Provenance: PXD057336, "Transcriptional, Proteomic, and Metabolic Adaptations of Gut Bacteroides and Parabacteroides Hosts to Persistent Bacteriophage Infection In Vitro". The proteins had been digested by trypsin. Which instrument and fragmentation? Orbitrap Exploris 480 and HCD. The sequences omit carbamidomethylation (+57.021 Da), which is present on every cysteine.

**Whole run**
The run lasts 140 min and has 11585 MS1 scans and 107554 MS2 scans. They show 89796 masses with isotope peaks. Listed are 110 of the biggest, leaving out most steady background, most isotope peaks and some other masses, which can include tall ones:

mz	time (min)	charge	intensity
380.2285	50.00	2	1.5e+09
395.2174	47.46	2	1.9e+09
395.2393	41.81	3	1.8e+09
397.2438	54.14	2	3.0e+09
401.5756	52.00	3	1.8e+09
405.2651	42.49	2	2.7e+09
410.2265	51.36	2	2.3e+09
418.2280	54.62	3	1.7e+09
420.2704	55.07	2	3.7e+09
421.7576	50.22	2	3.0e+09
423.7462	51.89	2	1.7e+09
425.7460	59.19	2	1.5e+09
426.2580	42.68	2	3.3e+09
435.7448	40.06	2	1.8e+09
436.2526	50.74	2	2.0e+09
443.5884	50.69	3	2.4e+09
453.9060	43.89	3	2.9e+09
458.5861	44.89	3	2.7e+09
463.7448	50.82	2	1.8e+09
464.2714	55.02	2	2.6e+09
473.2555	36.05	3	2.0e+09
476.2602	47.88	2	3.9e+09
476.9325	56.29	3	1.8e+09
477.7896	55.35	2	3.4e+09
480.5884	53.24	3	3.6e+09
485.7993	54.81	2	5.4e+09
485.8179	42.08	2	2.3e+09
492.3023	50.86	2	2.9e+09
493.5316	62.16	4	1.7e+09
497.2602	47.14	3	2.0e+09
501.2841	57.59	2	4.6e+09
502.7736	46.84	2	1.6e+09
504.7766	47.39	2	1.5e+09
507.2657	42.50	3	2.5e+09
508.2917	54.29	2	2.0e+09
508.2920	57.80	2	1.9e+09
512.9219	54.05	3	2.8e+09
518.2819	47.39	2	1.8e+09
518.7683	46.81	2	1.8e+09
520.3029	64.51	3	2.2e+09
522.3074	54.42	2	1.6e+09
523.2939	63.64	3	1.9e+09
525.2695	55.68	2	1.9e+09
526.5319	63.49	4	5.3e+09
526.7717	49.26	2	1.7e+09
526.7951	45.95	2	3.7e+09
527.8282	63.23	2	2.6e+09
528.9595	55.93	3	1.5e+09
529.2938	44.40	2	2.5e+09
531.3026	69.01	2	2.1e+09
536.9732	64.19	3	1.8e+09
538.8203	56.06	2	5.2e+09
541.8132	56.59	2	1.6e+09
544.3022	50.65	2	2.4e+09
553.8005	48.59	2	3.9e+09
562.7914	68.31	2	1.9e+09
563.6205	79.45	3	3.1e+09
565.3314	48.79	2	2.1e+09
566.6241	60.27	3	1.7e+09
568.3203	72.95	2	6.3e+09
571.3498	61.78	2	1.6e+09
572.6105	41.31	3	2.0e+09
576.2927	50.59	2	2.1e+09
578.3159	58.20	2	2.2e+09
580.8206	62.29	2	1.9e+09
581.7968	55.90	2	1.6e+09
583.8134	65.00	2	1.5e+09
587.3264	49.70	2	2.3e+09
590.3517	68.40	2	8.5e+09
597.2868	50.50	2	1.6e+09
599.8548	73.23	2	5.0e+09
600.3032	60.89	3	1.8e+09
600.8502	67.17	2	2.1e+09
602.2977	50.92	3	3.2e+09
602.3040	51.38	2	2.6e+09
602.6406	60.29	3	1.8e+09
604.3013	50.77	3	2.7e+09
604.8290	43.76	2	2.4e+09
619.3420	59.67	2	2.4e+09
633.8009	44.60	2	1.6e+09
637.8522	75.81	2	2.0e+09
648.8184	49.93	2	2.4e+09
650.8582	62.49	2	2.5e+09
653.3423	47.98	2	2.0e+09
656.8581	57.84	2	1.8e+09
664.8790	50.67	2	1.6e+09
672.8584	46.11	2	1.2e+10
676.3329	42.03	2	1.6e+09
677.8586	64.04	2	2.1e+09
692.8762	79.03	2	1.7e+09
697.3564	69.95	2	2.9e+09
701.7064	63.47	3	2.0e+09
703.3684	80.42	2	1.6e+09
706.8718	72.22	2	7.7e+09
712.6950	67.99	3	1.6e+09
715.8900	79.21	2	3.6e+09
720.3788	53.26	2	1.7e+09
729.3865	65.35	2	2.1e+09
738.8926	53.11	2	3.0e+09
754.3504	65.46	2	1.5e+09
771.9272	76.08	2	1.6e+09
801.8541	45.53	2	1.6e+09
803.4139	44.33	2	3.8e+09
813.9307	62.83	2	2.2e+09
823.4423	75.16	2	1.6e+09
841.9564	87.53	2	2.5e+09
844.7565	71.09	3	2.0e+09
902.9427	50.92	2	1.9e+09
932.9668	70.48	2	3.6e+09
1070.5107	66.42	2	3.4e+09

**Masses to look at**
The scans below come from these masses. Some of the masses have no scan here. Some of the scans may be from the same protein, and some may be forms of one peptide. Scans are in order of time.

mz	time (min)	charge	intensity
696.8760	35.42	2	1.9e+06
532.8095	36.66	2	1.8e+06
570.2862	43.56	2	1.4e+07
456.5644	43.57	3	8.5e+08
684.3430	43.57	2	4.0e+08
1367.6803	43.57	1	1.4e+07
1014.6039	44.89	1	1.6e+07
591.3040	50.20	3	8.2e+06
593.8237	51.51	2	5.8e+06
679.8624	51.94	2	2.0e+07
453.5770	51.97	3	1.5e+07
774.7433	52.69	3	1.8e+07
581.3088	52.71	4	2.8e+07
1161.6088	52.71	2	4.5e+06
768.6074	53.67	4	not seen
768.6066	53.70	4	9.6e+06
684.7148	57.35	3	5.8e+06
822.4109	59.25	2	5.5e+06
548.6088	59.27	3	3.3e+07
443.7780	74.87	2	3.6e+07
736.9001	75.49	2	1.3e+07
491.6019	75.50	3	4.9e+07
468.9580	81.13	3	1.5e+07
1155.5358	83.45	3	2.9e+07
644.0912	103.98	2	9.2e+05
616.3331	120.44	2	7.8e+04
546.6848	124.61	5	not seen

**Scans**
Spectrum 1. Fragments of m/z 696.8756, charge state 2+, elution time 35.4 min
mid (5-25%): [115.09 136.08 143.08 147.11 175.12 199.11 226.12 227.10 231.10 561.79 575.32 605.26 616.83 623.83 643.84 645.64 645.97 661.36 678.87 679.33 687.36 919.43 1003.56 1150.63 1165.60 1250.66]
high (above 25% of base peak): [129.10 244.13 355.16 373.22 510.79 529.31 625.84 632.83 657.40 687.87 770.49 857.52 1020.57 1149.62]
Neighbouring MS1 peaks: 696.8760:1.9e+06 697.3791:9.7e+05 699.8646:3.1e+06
Interpretation: AATEYSLKRPEK
Certainty: confident, 99%
Competing matches: none in contention
Protein: Serine protease (DWX27_19150, A0AAQ0LKL3, Bacteroides intestinalis)
Peak assignments:
115.09  a2+
129.10  y1-H2O+
136.08  imm(Y)
143.08  b2+
147.11  y1+
199.11  internal PE-CO
226.12  b3-H2O+
227.10  internal PE
231.10  internal TE
244.13  b3+
355.16  b4-H2O+
510.79  y8++
529.31  y4+
575.32  y9++
605.26  b6-H2O+
616.83  y10-H2O++
623.83  b11++
625.84  y10++
657.40  y5+
661.36  y11++
687.87  precursor-H2O++
770.49  y6+
857.52  y7+
1003.56  y8-NH3+
1149.62  y9+
1250.66  y10+

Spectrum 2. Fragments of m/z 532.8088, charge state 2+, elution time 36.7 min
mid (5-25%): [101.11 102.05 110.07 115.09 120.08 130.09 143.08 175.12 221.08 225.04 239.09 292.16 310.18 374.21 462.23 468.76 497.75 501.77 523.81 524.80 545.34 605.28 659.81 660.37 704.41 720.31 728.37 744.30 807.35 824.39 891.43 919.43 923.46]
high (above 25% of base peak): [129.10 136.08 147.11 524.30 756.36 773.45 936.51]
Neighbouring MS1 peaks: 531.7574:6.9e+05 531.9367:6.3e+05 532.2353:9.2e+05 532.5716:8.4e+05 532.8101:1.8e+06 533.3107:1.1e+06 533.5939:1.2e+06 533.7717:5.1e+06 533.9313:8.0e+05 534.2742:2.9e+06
Interpretation: KYIDEIRK
Certainty: probable, 95%
Competing matches: none in contention
Protein: Serine protease (DWX27_19150, A0AAQ0LKL3, Bacteroides intestinalis)
Peak assignments:
101.11  a1+
102.05  imm(E)
129.10  y1-H2O+
130.09  y1-NH3+
136.08  imm(Y)
147.11  y1+
292.16  b2+
468.76  y7++
523.81  precursor-H2O++
545.34  y4+
660.37  y5+
773.45  y6+
936.51  y7+

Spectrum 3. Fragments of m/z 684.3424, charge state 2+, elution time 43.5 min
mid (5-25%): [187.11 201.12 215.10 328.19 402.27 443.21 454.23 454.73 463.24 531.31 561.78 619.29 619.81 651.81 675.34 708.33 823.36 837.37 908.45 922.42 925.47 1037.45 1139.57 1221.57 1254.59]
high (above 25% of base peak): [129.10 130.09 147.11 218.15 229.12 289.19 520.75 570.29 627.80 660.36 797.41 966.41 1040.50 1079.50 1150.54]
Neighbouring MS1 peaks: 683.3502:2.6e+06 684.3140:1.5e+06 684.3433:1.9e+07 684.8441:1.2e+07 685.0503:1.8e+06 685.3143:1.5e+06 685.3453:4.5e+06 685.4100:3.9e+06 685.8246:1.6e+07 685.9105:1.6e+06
Interpretation: IDVDQHEELAAK
Certainty: confident, 99%
Competing matches: none in contention
Protein: Thioredoxin (trxA, A0A412Y9E1, Bacteroides intestinalis)
Peak assignments:
129.10  y1-H2O+
130.09  y1-NH3+
147.11  y1+
187.11  internal DV-CO
201.12  a2+
215.10  internal DV
218.15  y2+
229.12  b2+
289.19  y3+
328.19  b3+
402.27  y4+
443.21  b4+
454.23  y8-H2O++
454.73  y8-NH3++
463.24  y8++
520.75  y9++
531.31  y5+
561.78  y10-NH3++
570.29  y10++
619.29  y11-NH3++
627.80  y11++
660.36  y6+
675.34  precursor-H2O++
708.33  b6+
797.41  y7+
837.37  b7+
908.45  y8-NH3+
925.47  y8+
966.41  b8+
1040.50  y9+
1079.50  b9+
1139.57  y10+
1150.54  b10+
1221.57  b11+
1254.59  y11+

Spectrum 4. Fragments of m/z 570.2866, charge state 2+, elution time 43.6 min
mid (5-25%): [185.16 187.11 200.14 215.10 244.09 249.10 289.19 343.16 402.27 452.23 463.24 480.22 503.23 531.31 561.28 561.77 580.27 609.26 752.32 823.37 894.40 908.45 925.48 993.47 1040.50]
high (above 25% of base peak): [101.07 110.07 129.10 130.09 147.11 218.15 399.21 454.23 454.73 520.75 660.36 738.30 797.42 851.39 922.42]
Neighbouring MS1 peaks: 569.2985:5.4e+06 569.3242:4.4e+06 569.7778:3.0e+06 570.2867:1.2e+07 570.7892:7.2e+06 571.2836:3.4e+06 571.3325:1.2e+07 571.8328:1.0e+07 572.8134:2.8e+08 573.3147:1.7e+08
Compared with scan 3, this peptide measures about 228.11 Da lighter. The two peak together, so the shorter may have broken off the longer in the ion source. Shared peaks include scan 3's y4+, y5+, y6+, y7+, y8+, y8++, y9+ and y9++. Shifted by that mass: that scan's b4+ to 215.10 (b2+ here), b6+ to 480.22 (b4+ here), b7+ to 609.26 (b5+ here), b8+ to 738.30 (b6+ here), b9+ to 851.39 (b7+ here).
Interpretation: VDQHEELAAK
Certainty: confident, 99%
Competing matches: none in contention
Protein: Thioredoxin (trxA, A0A412Y9E1, Bacteroides intestinalis)
Peak assignments:
101.07  imm(Q)
110.07  imm(H)
129.10  y1-H2O+
130.09  y1-NH3+
147.11  y1+
187.11  a2+
200.14  y2-H2O+
215.10  b2+
218.15  y2+
244.09  internal DQ
289.19  y3+
343.16  b3+
399.21  y7++
402.27  y4+
452.23  a4+
454.23  y8-H2O++
454.73  y8-NH3++
463.24  y8++
480.22  b4+
520.75  y9++
531.31  y5+
561.28  precursor-H2O++
561.77  precursor-NH3++
609.26  b5+
660.36  y6+
738.30  b6+
797.42  y7+
851.39  b7+
908.45  y8-NH3+
922.42  b8+
925.48  y8+
993.47  b9+
1040.50  y9+

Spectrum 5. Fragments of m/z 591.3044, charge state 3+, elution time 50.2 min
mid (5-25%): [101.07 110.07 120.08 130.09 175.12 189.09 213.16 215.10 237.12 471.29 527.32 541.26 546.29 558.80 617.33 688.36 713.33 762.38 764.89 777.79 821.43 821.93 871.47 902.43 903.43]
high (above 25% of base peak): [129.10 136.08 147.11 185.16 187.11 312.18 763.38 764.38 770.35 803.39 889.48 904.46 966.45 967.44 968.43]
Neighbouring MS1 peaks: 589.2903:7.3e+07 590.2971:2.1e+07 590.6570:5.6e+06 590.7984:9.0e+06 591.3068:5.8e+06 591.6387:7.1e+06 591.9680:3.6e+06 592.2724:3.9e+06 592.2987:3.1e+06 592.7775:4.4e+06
Interpretation: KGTLAPFSSIGNTADHR
Certainty: probable, 90%
Competing matches: none in contention
Protein: Serine protease (DWX27_19150, A0AAQ0LKL3, Bacteroides intestinalis)
Peak assignments:
110.07  imm(H)
120.08  imm(F)
175.12  y1+
312.18  y2+
471.29  b5+
713.33  y6+
770.35  y7+
871.47  b9-H2O+
889.48  b9+
Probable second peptide in the scan: DVYDAAVQGDK, 2+, precursor 590.78. Ions: y1+ 147.11, b2+ 215.10, y5+ 546.29, y6+ 617.33, y7+ 688.36, y8+ 803.39, y9+ 966.45

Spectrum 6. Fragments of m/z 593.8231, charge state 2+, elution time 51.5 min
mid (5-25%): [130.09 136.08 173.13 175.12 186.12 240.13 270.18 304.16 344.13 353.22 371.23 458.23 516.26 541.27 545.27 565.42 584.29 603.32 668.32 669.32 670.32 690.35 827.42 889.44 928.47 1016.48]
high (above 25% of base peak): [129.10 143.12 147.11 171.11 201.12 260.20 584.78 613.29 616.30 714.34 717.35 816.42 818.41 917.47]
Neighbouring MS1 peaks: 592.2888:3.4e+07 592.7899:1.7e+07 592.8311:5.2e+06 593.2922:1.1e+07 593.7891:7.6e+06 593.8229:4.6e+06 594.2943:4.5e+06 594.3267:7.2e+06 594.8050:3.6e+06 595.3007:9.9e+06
Interpretation: GLVTVTASPGER
Certainty: confident, 99%
Competing matches: none in contention
Protein: D-alanyl-D-alanine carboxypeptidase (dac, A0A6N2WT38, Bacteroides intestinalis)
Peak assignments:
143.12  a2+
171.11  b2+
175.12  y1+
270.18  b3+
304.16  y2+
353.22  b4-H2O+
371.23  b4+
458.23  y4+
545.27  y5+
616.30  y6+
717.35  y7+
816.42  y8+
917.47  y9+

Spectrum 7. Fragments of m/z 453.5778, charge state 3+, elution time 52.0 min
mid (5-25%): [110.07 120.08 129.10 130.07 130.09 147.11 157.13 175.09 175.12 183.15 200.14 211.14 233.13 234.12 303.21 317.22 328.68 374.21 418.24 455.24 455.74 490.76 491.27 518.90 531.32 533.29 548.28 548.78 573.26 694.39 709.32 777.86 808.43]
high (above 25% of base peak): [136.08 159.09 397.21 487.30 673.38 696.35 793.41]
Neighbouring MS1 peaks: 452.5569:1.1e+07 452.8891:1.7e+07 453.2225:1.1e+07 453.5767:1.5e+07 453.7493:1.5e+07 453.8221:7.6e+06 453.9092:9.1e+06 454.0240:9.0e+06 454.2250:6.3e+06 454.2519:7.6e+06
Interpretation: DKNQSIWIAQR
Certainty: confident, 99%
Competing matches: none in contention
Protein: Acyltransferase (DW712_09510, A0A414LD77, Bacteroides intestinalis)
Peak assignments:
159.09  imm(W)
175.12  y1+
328.68  y5-NH3++
374.21  y3+
487.30  y4+
573.26  b5+
673.38  y5+
Probable second peptide in the scan: LPYTDGIK, 2+, precursor 453.75. Ions: y1+ 147.11, b2+ 211.14, y3+ 317.22, y5+ 533.29, y6+ 696.35, y7+ 793.41

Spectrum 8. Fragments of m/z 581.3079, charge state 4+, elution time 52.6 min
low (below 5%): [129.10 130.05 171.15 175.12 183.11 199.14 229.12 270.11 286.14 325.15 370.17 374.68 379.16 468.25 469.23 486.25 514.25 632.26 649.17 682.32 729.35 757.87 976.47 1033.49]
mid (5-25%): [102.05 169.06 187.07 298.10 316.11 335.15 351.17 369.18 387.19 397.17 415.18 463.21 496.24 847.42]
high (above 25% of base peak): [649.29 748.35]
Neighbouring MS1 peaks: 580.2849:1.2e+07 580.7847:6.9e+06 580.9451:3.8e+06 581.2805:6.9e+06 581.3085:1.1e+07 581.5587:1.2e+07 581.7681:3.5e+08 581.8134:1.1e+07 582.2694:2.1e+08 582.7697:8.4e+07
Interpretation: VKPDVVAVGSGSDVIRPDGNQGR
Certainty: possible, 60%
Competing matches: something unlisted, possible, 40%
Protein: Serine protease (DWX27_19150, A0AAQ0LKL3, Bacteroides intestinalis), if the peptide is right
Peak assignments:
175.12  y1+
729.35  y14++
757.87  y15++
Probable second peptide in the scan: EGEVVWQCR, 2+, precursor 581.77. Ions: b2+ 187.07, b3+ 316.11, y2+ 335.15, b4+ 415.18, y3+ 463.21, b5+ 514.25, y4+ 649.29, y5+ 748.35, y6+ 847.42, y7+ 976.47, y8+ 1033.49

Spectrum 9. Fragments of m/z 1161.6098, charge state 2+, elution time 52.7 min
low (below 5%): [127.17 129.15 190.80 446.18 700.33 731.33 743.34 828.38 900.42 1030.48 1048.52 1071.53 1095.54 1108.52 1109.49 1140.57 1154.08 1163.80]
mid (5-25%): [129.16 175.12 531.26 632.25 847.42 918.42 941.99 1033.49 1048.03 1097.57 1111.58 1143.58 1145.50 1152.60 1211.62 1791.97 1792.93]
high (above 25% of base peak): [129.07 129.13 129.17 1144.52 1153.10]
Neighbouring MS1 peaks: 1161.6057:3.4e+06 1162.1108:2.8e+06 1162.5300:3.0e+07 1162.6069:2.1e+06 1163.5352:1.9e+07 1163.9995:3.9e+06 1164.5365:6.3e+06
Interpretation: VKPDVVAVGSGSDVIRPDGNQGR
Certainty: probable, 90%
Competing matches: none in contention
Protein: Serine protease (DWX27_19150, A0AAQ0LKL3, Bacteroides intestinalis)
Peak assignments:
175.12  y1+
531.26  y5+
743.34  y7+
941.99  y19++
1048.03  y21++
1111.58  y10+
1152.60  precursor-H2O++
1153.10  precursor-NH3++
1211.62  b13+
1791.97  b18+

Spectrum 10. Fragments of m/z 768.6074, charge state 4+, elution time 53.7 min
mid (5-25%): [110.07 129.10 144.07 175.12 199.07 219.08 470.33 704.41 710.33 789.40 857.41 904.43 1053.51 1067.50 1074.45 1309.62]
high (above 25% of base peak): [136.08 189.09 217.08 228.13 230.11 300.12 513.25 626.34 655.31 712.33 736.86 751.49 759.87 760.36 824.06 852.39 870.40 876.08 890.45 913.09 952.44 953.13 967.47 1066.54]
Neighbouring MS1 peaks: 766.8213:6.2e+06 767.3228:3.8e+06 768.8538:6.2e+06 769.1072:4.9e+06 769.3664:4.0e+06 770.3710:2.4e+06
Interpretation: DTTQGVTLDHTAQPEHESAYTYISNHR
Certainty: probable, 90%
Competing matches: none in contention
Protein: Acyltransferase (DW712_09510, A0A414LD77, Bacteroides intestinalis)
Peak assignments:
110.07  imm(H)
136.08  imm(Y)
175.12  y1+
189.09  a2+
199.07  b2-H2O+
217.08  b2+
230.11  internal TQ
300.12  b3-H2O+
513.25  y4+
626.34  y5+
789.40  y6+
824.06  y21+++
852.39  y14++
876.08  y23+++
890.45  y7+
952.44  y25+++
1053.51  y8+

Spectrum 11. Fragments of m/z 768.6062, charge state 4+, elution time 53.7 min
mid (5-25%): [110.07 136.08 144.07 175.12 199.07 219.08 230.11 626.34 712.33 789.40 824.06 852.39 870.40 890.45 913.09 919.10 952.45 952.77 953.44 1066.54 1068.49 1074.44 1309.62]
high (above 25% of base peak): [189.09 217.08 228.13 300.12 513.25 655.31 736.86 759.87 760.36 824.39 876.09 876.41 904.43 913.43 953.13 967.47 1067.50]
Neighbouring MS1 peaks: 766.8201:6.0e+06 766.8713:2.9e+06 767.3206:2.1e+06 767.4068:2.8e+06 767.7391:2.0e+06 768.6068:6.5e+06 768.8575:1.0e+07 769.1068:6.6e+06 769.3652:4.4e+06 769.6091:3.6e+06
Same precursor as scan 10 and at about the same time. Shared peaks include that scan's y1+, y4+, y5+, y6+, y7+, y14++, y23+++ and y25+++.
Interpretation: DTTQGVTLDHTAQPEHESAYTYISNHR
Certainty: probable, 90%
Competing matches: none in contention
Protein: Acyltransferase (DW712_09510, A0A414LD77, Bacteroides intestinalis)
Peak assignments:
110.07  imm(H)
136.08  imm(Y)
175.12  y1+
189.09  a2+
199.07  b2-H2O+
217.08  b2+
300.12  b3-H2O+
513.25  y4+
626.34  y5+
789.40  y6+
852.39  y14++
876.09  y23+++
890.45  y7+
913.43  b9-H2O+
952.45  y25+++
1068.49  b10+

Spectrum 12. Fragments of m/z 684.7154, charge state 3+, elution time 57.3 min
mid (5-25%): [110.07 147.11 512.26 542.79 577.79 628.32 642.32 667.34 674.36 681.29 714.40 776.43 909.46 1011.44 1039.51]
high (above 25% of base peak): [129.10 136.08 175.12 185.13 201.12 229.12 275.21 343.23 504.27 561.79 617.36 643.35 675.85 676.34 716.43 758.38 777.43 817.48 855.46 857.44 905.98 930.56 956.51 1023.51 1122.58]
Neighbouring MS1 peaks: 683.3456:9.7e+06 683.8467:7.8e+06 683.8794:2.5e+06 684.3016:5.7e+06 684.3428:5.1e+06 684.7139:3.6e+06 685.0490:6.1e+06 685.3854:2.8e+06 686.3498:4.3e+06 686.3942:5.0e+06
Interpretation: KITPPGDAENVLTVGAVDKK
Certainty: confident, 99%
Competing matches: none in contention
Protein: Serine protease (DWX27_19150, A0AAQ0LKL3, Bacteroides intestinalis)
Peak assignments:
129.10  y1-H2O+
147.11  y1+
275.21  y2+
343.23  b3+
512.26  b10++
561.79  b11++
617.36  y6+
716.43  y7+
817.48  y8+
855.46  y17++
905.98  y18++
909.46  b9+
930.56  y9+
1023.51  b10+
1122.58  b11+

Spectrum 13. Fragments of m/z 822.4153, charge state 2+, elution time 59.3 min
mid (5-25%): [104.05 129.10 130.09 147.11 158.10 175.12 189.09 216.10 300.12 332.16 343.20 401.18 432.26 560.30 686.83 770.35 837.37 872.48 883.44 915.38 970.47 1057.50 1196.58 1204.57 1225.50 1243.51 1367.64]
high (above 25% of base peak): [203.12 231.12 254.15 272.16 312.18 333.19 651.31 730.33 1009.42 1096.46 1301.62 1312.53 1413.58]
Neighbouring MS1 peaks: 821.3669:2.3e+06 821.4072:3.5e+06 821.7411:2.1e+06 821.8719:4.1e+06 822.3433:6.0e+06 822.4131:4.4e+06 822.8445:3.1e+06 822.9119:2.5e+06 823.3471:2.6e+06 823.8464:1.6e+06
Relative to scan 5, the neutral mass is about 128.08 Da lighter. The peaks in common include that scan's y1+, y2+ and y7+.
Interpretation: GTLAPFSSIGNTADHR
Certainty: probable, 90%
Competing matches: none in contention
Protein: Serine protease (DWX27_19150, A0AAQ0LKL3, Bacteroides intestinalis)
Peak assignments:
175.12  y1+
216.10  internal NT
254.15  b3-H2O+
272.16  b3+
312.18  y2+
343.20  b4+
651.31  y12++
686.83  y13++
770.35  y7+
883.44  y8+
970.47  y9+
1057.50  y10+
1204.57  y11+
1301.62  y12+
Probable second peptide in the scan: MVTSESGDCNMVWK, 2+, precursor 822.34. Ions: y1+ 147.11, b2+ 231.12, b3+ 332.16, y2+ 333.19, y3+ 432.26, y6+ 837.37, y8+ 1009.42, y9+ 1096.46, y10+ 1225.50, y11+ 1312.53, y12+ 1413.58

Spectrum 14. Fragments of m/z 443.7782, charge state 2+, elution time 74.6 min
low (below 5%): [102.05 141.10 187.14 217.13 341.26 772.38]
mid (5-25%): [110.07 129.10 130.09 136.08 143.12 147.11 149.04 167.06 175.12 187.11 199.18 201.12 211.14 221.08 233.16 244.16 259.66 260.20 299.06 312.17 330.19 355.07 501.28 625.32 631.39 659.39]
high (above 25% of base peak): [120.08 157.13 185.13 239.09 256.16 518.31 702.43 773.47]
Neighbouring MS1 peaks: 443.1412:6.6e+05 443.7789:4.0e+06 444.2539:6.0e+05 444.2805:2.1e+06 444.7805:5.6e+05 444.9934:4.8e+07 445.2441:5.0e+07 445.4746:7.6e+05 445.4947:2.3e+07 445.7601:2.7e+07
Interpretation: IAALPFVR
Certainty: possible, 50%
Competing matches: LAALPVFR, possible, 50%
Protein: Serine protease (DWX27_19150, A0AAQ0LKL3, Bacteroides intestinalis), if the peptide is right
Peak assignments, taking the likeliest candidate:
120.08  imm(F)
157.13  a2+
175.12  y1+
185.13  b2+
211.14  internal LP
256.16  b3+
259.66  y4++
501.28  y4-NH3+
518.31  y4+
631.39  y5+
702.43  y6+
773.47  y7+

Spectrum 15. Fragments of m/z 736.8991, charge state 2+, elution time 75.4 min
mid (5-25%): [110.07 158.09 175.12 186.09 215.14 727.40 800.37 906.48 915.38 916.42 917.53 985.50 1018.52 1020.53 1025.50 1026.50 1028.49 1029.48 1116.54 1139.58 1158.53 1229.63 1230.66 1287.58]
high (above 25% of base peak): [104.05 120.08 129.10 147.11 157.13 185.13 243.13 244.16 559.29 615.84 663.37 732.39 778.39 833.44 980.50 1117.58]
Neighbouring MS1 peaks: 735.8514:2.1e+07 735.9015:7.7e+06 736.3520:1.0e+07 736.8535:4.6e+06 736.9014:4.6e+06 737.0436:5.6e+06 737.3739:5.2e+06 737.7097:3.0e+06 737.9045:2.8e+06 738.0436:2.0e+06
Interpretation: IELPNKDMPFLR
Certainty: confident, 99%
Competing matches: none in contention
Protein: Acyltransferase (DW712_09510, A0A414LD77, Bacteroides intestinalis)
Peak assignments:
104.05  imm(M)
120.08  imm(F)
158.09  y1-NH3+
175.12  y1+
215.14  a2+
243.13  b2+
559.29  y9++
615.84  y10++
663.37  y5+
778.39  y6+
906.48  y7+
1020.53  y8+
1117.58  y9+
1230.66  y10+
Probable second peptide in the scan: IDKLNQADSMIFTTENQLK, 3+, precursor 737.04. Ions: y1+ 147.11, y6+ 732.39, y7+ 833.44, y8+ 980.50, b9+ 985.50, b10+ 1116.54

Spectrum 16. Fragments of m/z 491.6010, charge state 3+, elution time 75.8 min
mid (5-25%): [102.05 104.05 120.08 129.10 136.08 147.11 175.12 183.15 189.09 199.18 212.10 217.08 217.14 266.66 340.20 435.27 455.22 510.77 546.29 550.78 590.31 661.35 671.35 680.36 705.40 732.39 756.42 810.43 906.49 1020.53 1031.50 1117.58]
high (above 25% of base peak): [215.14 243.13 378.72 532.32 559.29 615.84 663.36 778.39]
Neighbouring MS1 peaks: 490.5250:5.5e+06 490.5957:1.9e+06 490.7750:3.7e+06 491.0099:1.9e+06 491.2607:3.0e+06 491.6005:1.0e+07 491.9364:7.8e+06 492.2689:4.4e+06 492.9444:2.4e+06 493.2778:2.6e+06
Same neutral mass as scan 15, at another charge and at about the same time. Shared peaks include that scan's y1+, y5+, y6+, y7+, y8+, y9+, y9++ and y10++.
Interpretation: IELPNKDMPFLR
Certainty: confident, 99%
Competing matches: none in contention
Protein: Acyltransferase (DW712_09510, A0A414LD77, Bacteroides intestinalis)
Peak assignments:
102.05  imm(E)
104.05  imm(M)
120.08  imm(F)
175.12  y1+
212.10  internal PN
215.14  a2+
243.13  b2+
266.66  y4++
340.20  internal PNK
435.27  y3+
455.22  internal PNKD
510.77  y8++
532.32  y4+
550.78  y9-NH3++
559.29  y9++
615.84  y10++
663.36  y5+
671.35  y11-H2O++
680.36  y11++
778.39  y6+
810.43  b7+
906.49  y7+
1020.53  y8+
1117.58  y9+

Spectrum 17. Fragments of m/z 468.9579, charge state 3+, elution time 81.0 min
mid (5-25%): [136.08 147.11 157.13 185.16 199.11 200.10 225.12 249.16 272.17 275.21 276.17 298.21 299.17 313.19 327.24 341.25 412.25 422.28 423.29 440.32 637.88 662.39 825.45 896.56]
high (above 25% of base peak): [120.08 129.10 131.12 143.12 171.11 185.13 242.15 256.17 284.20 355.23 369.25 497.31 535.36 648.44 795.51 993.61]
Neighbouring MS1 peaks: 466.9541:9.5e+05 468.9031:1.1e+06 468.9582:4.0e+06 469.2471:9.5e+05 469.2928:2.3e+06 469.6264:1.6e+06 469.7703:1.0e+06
Interpretation: IQAVPTFIIFKK
Certainty: confident, 99%
Competing matches: none in contention
Protein: Thioredoxin (trxA, A0A412Y9E1, Bacteroides intestinalis)
Peak assignments:
120.08  imm(F)
129.10  y1-H2O+
143.12  internal AV-CO
147.11  y1+
171.11  internal AV
199.11  internal PT
200.10  internal QA
225.12  b2-NH3+
242.15  b2+
275.21  y2+
276.17  internal FK
299.17  internal QAV
313.19  b3+
412.25  b4+
422.28  y3+
497.31  y8++
535.36  y4+
637.88  y11-NH3++
648.44  y5+
795.51  y6+
896.56  y7+
993.61  y8+

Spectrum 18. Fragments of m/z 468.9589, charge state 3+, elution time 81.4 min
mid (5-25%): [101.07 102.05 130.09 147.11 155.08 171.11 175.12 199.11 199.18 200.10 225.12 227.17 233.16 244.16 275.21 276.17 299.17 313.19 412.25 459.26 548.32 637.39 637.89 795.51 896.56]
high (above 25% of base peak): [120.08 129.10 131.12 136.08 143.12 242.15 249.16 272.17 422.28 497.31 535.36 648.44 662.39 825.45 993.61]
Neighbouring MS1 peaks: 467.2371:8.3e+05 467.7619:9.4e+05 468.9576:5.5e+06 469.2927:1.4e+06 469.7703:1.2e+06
Same precursor as scan 17 and at about the same time. Shared peaks include scan 17's y2+, y3+, y4+, y5+, y6+, y7+, y8+ and y8++.
Interpretation: IQAVPTFIIFKK
Certainty: confident, 99%
Competing matches: none in contention
Protein: Thioredoxin (trxA, A0A412Y9E1, Bacteroides intestinalis)
Peak assignments:
101.07  imm(Q)
120.08  imm(F)
129.10  y1-H2O+
130.09  y1-NH3+
143.12  internal AV-CO
147.11  y1+
171.11  internal AV
199.11  internal PT
199.18  internal II-CO
200.10  internal QA
225.12  b2-NH3+
227.17  internal II
242.15  b2+
275.21  y2+
276.17  internal FK
299.17  internal QAV
313.19  b3+
412.25  b4+
422.28  y3+
459.26  internal PTFI
497.31  y8++
535.36  y4+
637.39  y11-H2O++
648.44  y5+
795.51  y6+
896.56  y7+
993.61  y8+

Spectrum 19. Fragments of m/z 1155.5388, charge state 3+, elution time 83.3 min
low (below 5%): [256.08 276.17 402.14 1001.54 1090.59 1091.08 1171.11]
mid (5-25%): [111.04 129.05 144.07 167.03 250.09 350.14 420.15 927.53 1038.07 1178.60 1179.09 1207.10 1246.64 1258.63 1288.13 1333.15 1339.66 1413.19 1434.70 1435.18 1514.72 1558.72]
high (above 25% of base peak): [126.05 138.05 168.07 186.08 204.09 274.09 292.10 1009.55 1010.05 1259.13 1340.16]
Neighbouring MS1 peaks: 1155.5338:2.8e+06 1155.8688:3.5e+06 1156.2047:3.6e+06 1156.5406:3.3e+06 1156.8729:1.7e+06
Interpretation: unknown

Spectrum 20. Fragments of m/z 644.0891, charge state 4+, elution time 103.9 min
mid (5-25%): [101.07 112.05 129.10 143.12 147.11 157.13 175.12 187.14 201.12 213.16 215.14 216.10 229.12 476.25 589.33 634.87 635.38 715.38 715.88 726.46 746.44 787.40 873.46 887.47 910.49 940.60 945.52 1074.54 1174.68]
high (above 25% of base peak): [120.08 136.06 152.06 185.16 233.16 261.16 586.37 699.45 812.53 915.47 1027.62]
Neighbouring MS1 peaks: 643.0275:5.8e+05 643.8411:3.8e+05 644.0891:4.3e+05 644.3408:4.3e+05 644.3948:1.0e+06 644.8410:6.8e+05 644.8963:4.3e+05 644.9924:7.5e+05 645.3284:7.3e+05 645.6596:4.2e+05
Interpretation: no peptide assigned
Some peaks fit a peptide that may have been co-isolated: IFSQLIGQLIR, 2+, precursor 644.40. Ions: y1+ 175.12, b2+ 261.16, b4+ 476.25, y5+ 586.37, b5+ 589.33, y6+ 699.45, y7+ 812.53, y8+ 940.60, y9+ 1027.62

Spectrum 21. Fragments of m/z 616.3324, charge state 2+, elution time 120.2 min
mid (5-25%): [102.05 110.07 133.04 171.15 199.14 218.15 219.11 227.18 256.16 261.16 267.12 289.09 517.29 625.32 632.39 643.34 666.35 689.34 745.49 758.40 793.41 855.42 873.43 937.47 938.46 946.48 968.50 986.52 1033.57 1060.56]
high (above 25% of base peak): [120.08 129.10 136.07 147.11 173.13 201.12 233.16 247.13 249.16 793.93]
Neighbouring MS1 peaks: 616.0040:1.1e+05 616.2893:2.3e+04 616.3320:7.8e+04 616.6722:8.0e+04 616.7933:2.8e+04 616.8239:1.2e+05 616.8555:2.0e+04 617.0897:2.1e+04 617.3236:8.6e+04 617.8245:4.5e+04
Interpretation: unassigned

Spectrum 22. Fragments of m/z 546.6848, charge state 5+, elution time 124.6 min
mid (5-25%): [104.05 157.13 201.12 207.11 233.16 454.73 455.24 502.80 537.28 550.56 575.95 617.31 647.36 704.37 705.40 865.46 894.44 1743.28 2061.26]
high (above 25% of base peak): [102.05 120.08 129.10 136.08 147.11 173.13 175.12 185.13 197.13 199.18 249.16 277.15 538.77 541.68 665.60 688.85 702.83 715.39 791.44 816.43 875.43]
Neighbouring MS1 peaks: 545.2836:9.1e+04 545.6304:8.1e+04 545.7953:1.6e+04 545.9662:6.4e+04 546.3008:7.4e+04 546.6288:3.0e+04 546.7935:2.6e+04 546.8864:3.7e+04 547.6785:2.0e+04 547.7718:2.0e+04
Interpretation: no peptide assigned

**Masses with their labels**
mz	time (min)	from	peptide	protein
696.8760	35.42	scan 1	AATEYSLKRPEK	Serine protease (A0AAQ0LKL3)
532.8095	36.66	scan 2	KYIDEIRK	Serine protease (A0AAQ0LKL3)
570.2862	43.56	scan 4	VDQHEELAAK	trxA
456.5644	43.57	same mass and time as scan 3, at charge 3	IDVDQHEELAAK	trxA
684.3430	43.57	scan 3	IDVDQHEELAAK	trxA
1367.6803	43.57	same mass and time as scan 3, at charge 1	IDVDQHEELAAK	trxA
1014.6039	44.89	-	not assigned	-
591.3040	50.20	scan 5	KGTLAPFSSIGNTADHR	Serine protease (A0AAQ0LKL3)
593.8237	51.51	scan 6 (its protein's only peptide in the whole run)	GLVTVTASPGER	dac (rests on one peptide)
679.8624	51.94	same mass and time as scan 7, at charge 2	DKNQSIWIAQR	Acyltransferase (A0A414LD77)
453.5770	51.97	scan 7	DKNQSIWIAQR	Acyltransferase (A0A414LD77)
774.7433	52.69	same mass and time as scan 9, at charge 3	VKPDVVAVGSGSDVIRPDGNQGR	Serine protease (A0AAQ0LKL3)
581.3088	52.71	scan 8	VKPDVVAVGSGSDVIRPDGNQGR (uncertain)	Serine protease (A0AAQ0LKL3), if the peptide is right
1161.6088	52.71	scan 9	VKPDVVAVGSGSDVIRPDGNQGR	Serine protease (A0AAQ0LKL3)
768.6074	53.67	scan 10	DTTQGVTLDHTAQPEHESAYTYISNHR	Acyltransferase (A0A414LD77)
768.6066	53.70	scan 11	DTTQGVTLDHTAQPEHESAYTYISNHR	Acyltransferase (A0A414LD77)
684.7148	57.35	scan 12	KITPPGDAENVLTVGAVDKK	Serine protease (A0AAQ0LKL3)
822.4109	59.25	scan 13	GTLAPFSSIGNTADHR	Serine protease (A0AAQ0LKL3)
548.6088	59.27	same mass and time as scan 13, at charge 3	GTLAPFSSIGNTADHR	Serine protease (A0AAQ0LKL3)
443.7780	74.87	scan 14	IAALPFVR (only a guess)	Serine protease (A0AAQ0LKL3), if the peptide is right
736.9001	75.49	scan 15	IELPNKDMPFLR	Acyltransferase (A0A414LD77)
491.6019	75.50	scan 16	IELPNKDMPFLR	Acyltransferase (A0A414LD77)
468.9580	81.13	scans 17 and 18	IQAVPTFIIFKK	trxA
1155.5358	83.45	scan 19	not assigned	-
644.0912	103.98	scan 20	not assigned	-
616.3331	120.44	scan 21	not assigned	-
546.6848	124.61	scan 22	not assigned	-

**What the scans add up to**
- Scans 1, 2, 5, 9, 12 and 13: 6 peptides of Serine protease (DWX27_19150, A0AAQ0LKL3, Bacteroides intestinalis). These scans cover residues 34-45, 72-79 and 331-389 of its 456 residues. Scans 8 and 14 may belong here too.
- Scans 3, 4, 17 and 18: 3 peptides of Thioredoxin (trxA, A0A412Y9E1, Bacteroides intestinalis). These scans cover residues 49-60 and 63-74 of its 98 residues.
- Scans 7, 10, 11, 15 and 16: 3 peptides of Acyltransferase (DW712_09510, A0A414LD77, Bacteroides intestinalis). These scans cover residues 73-99, 172-182 and 351-362 of its 385 residues.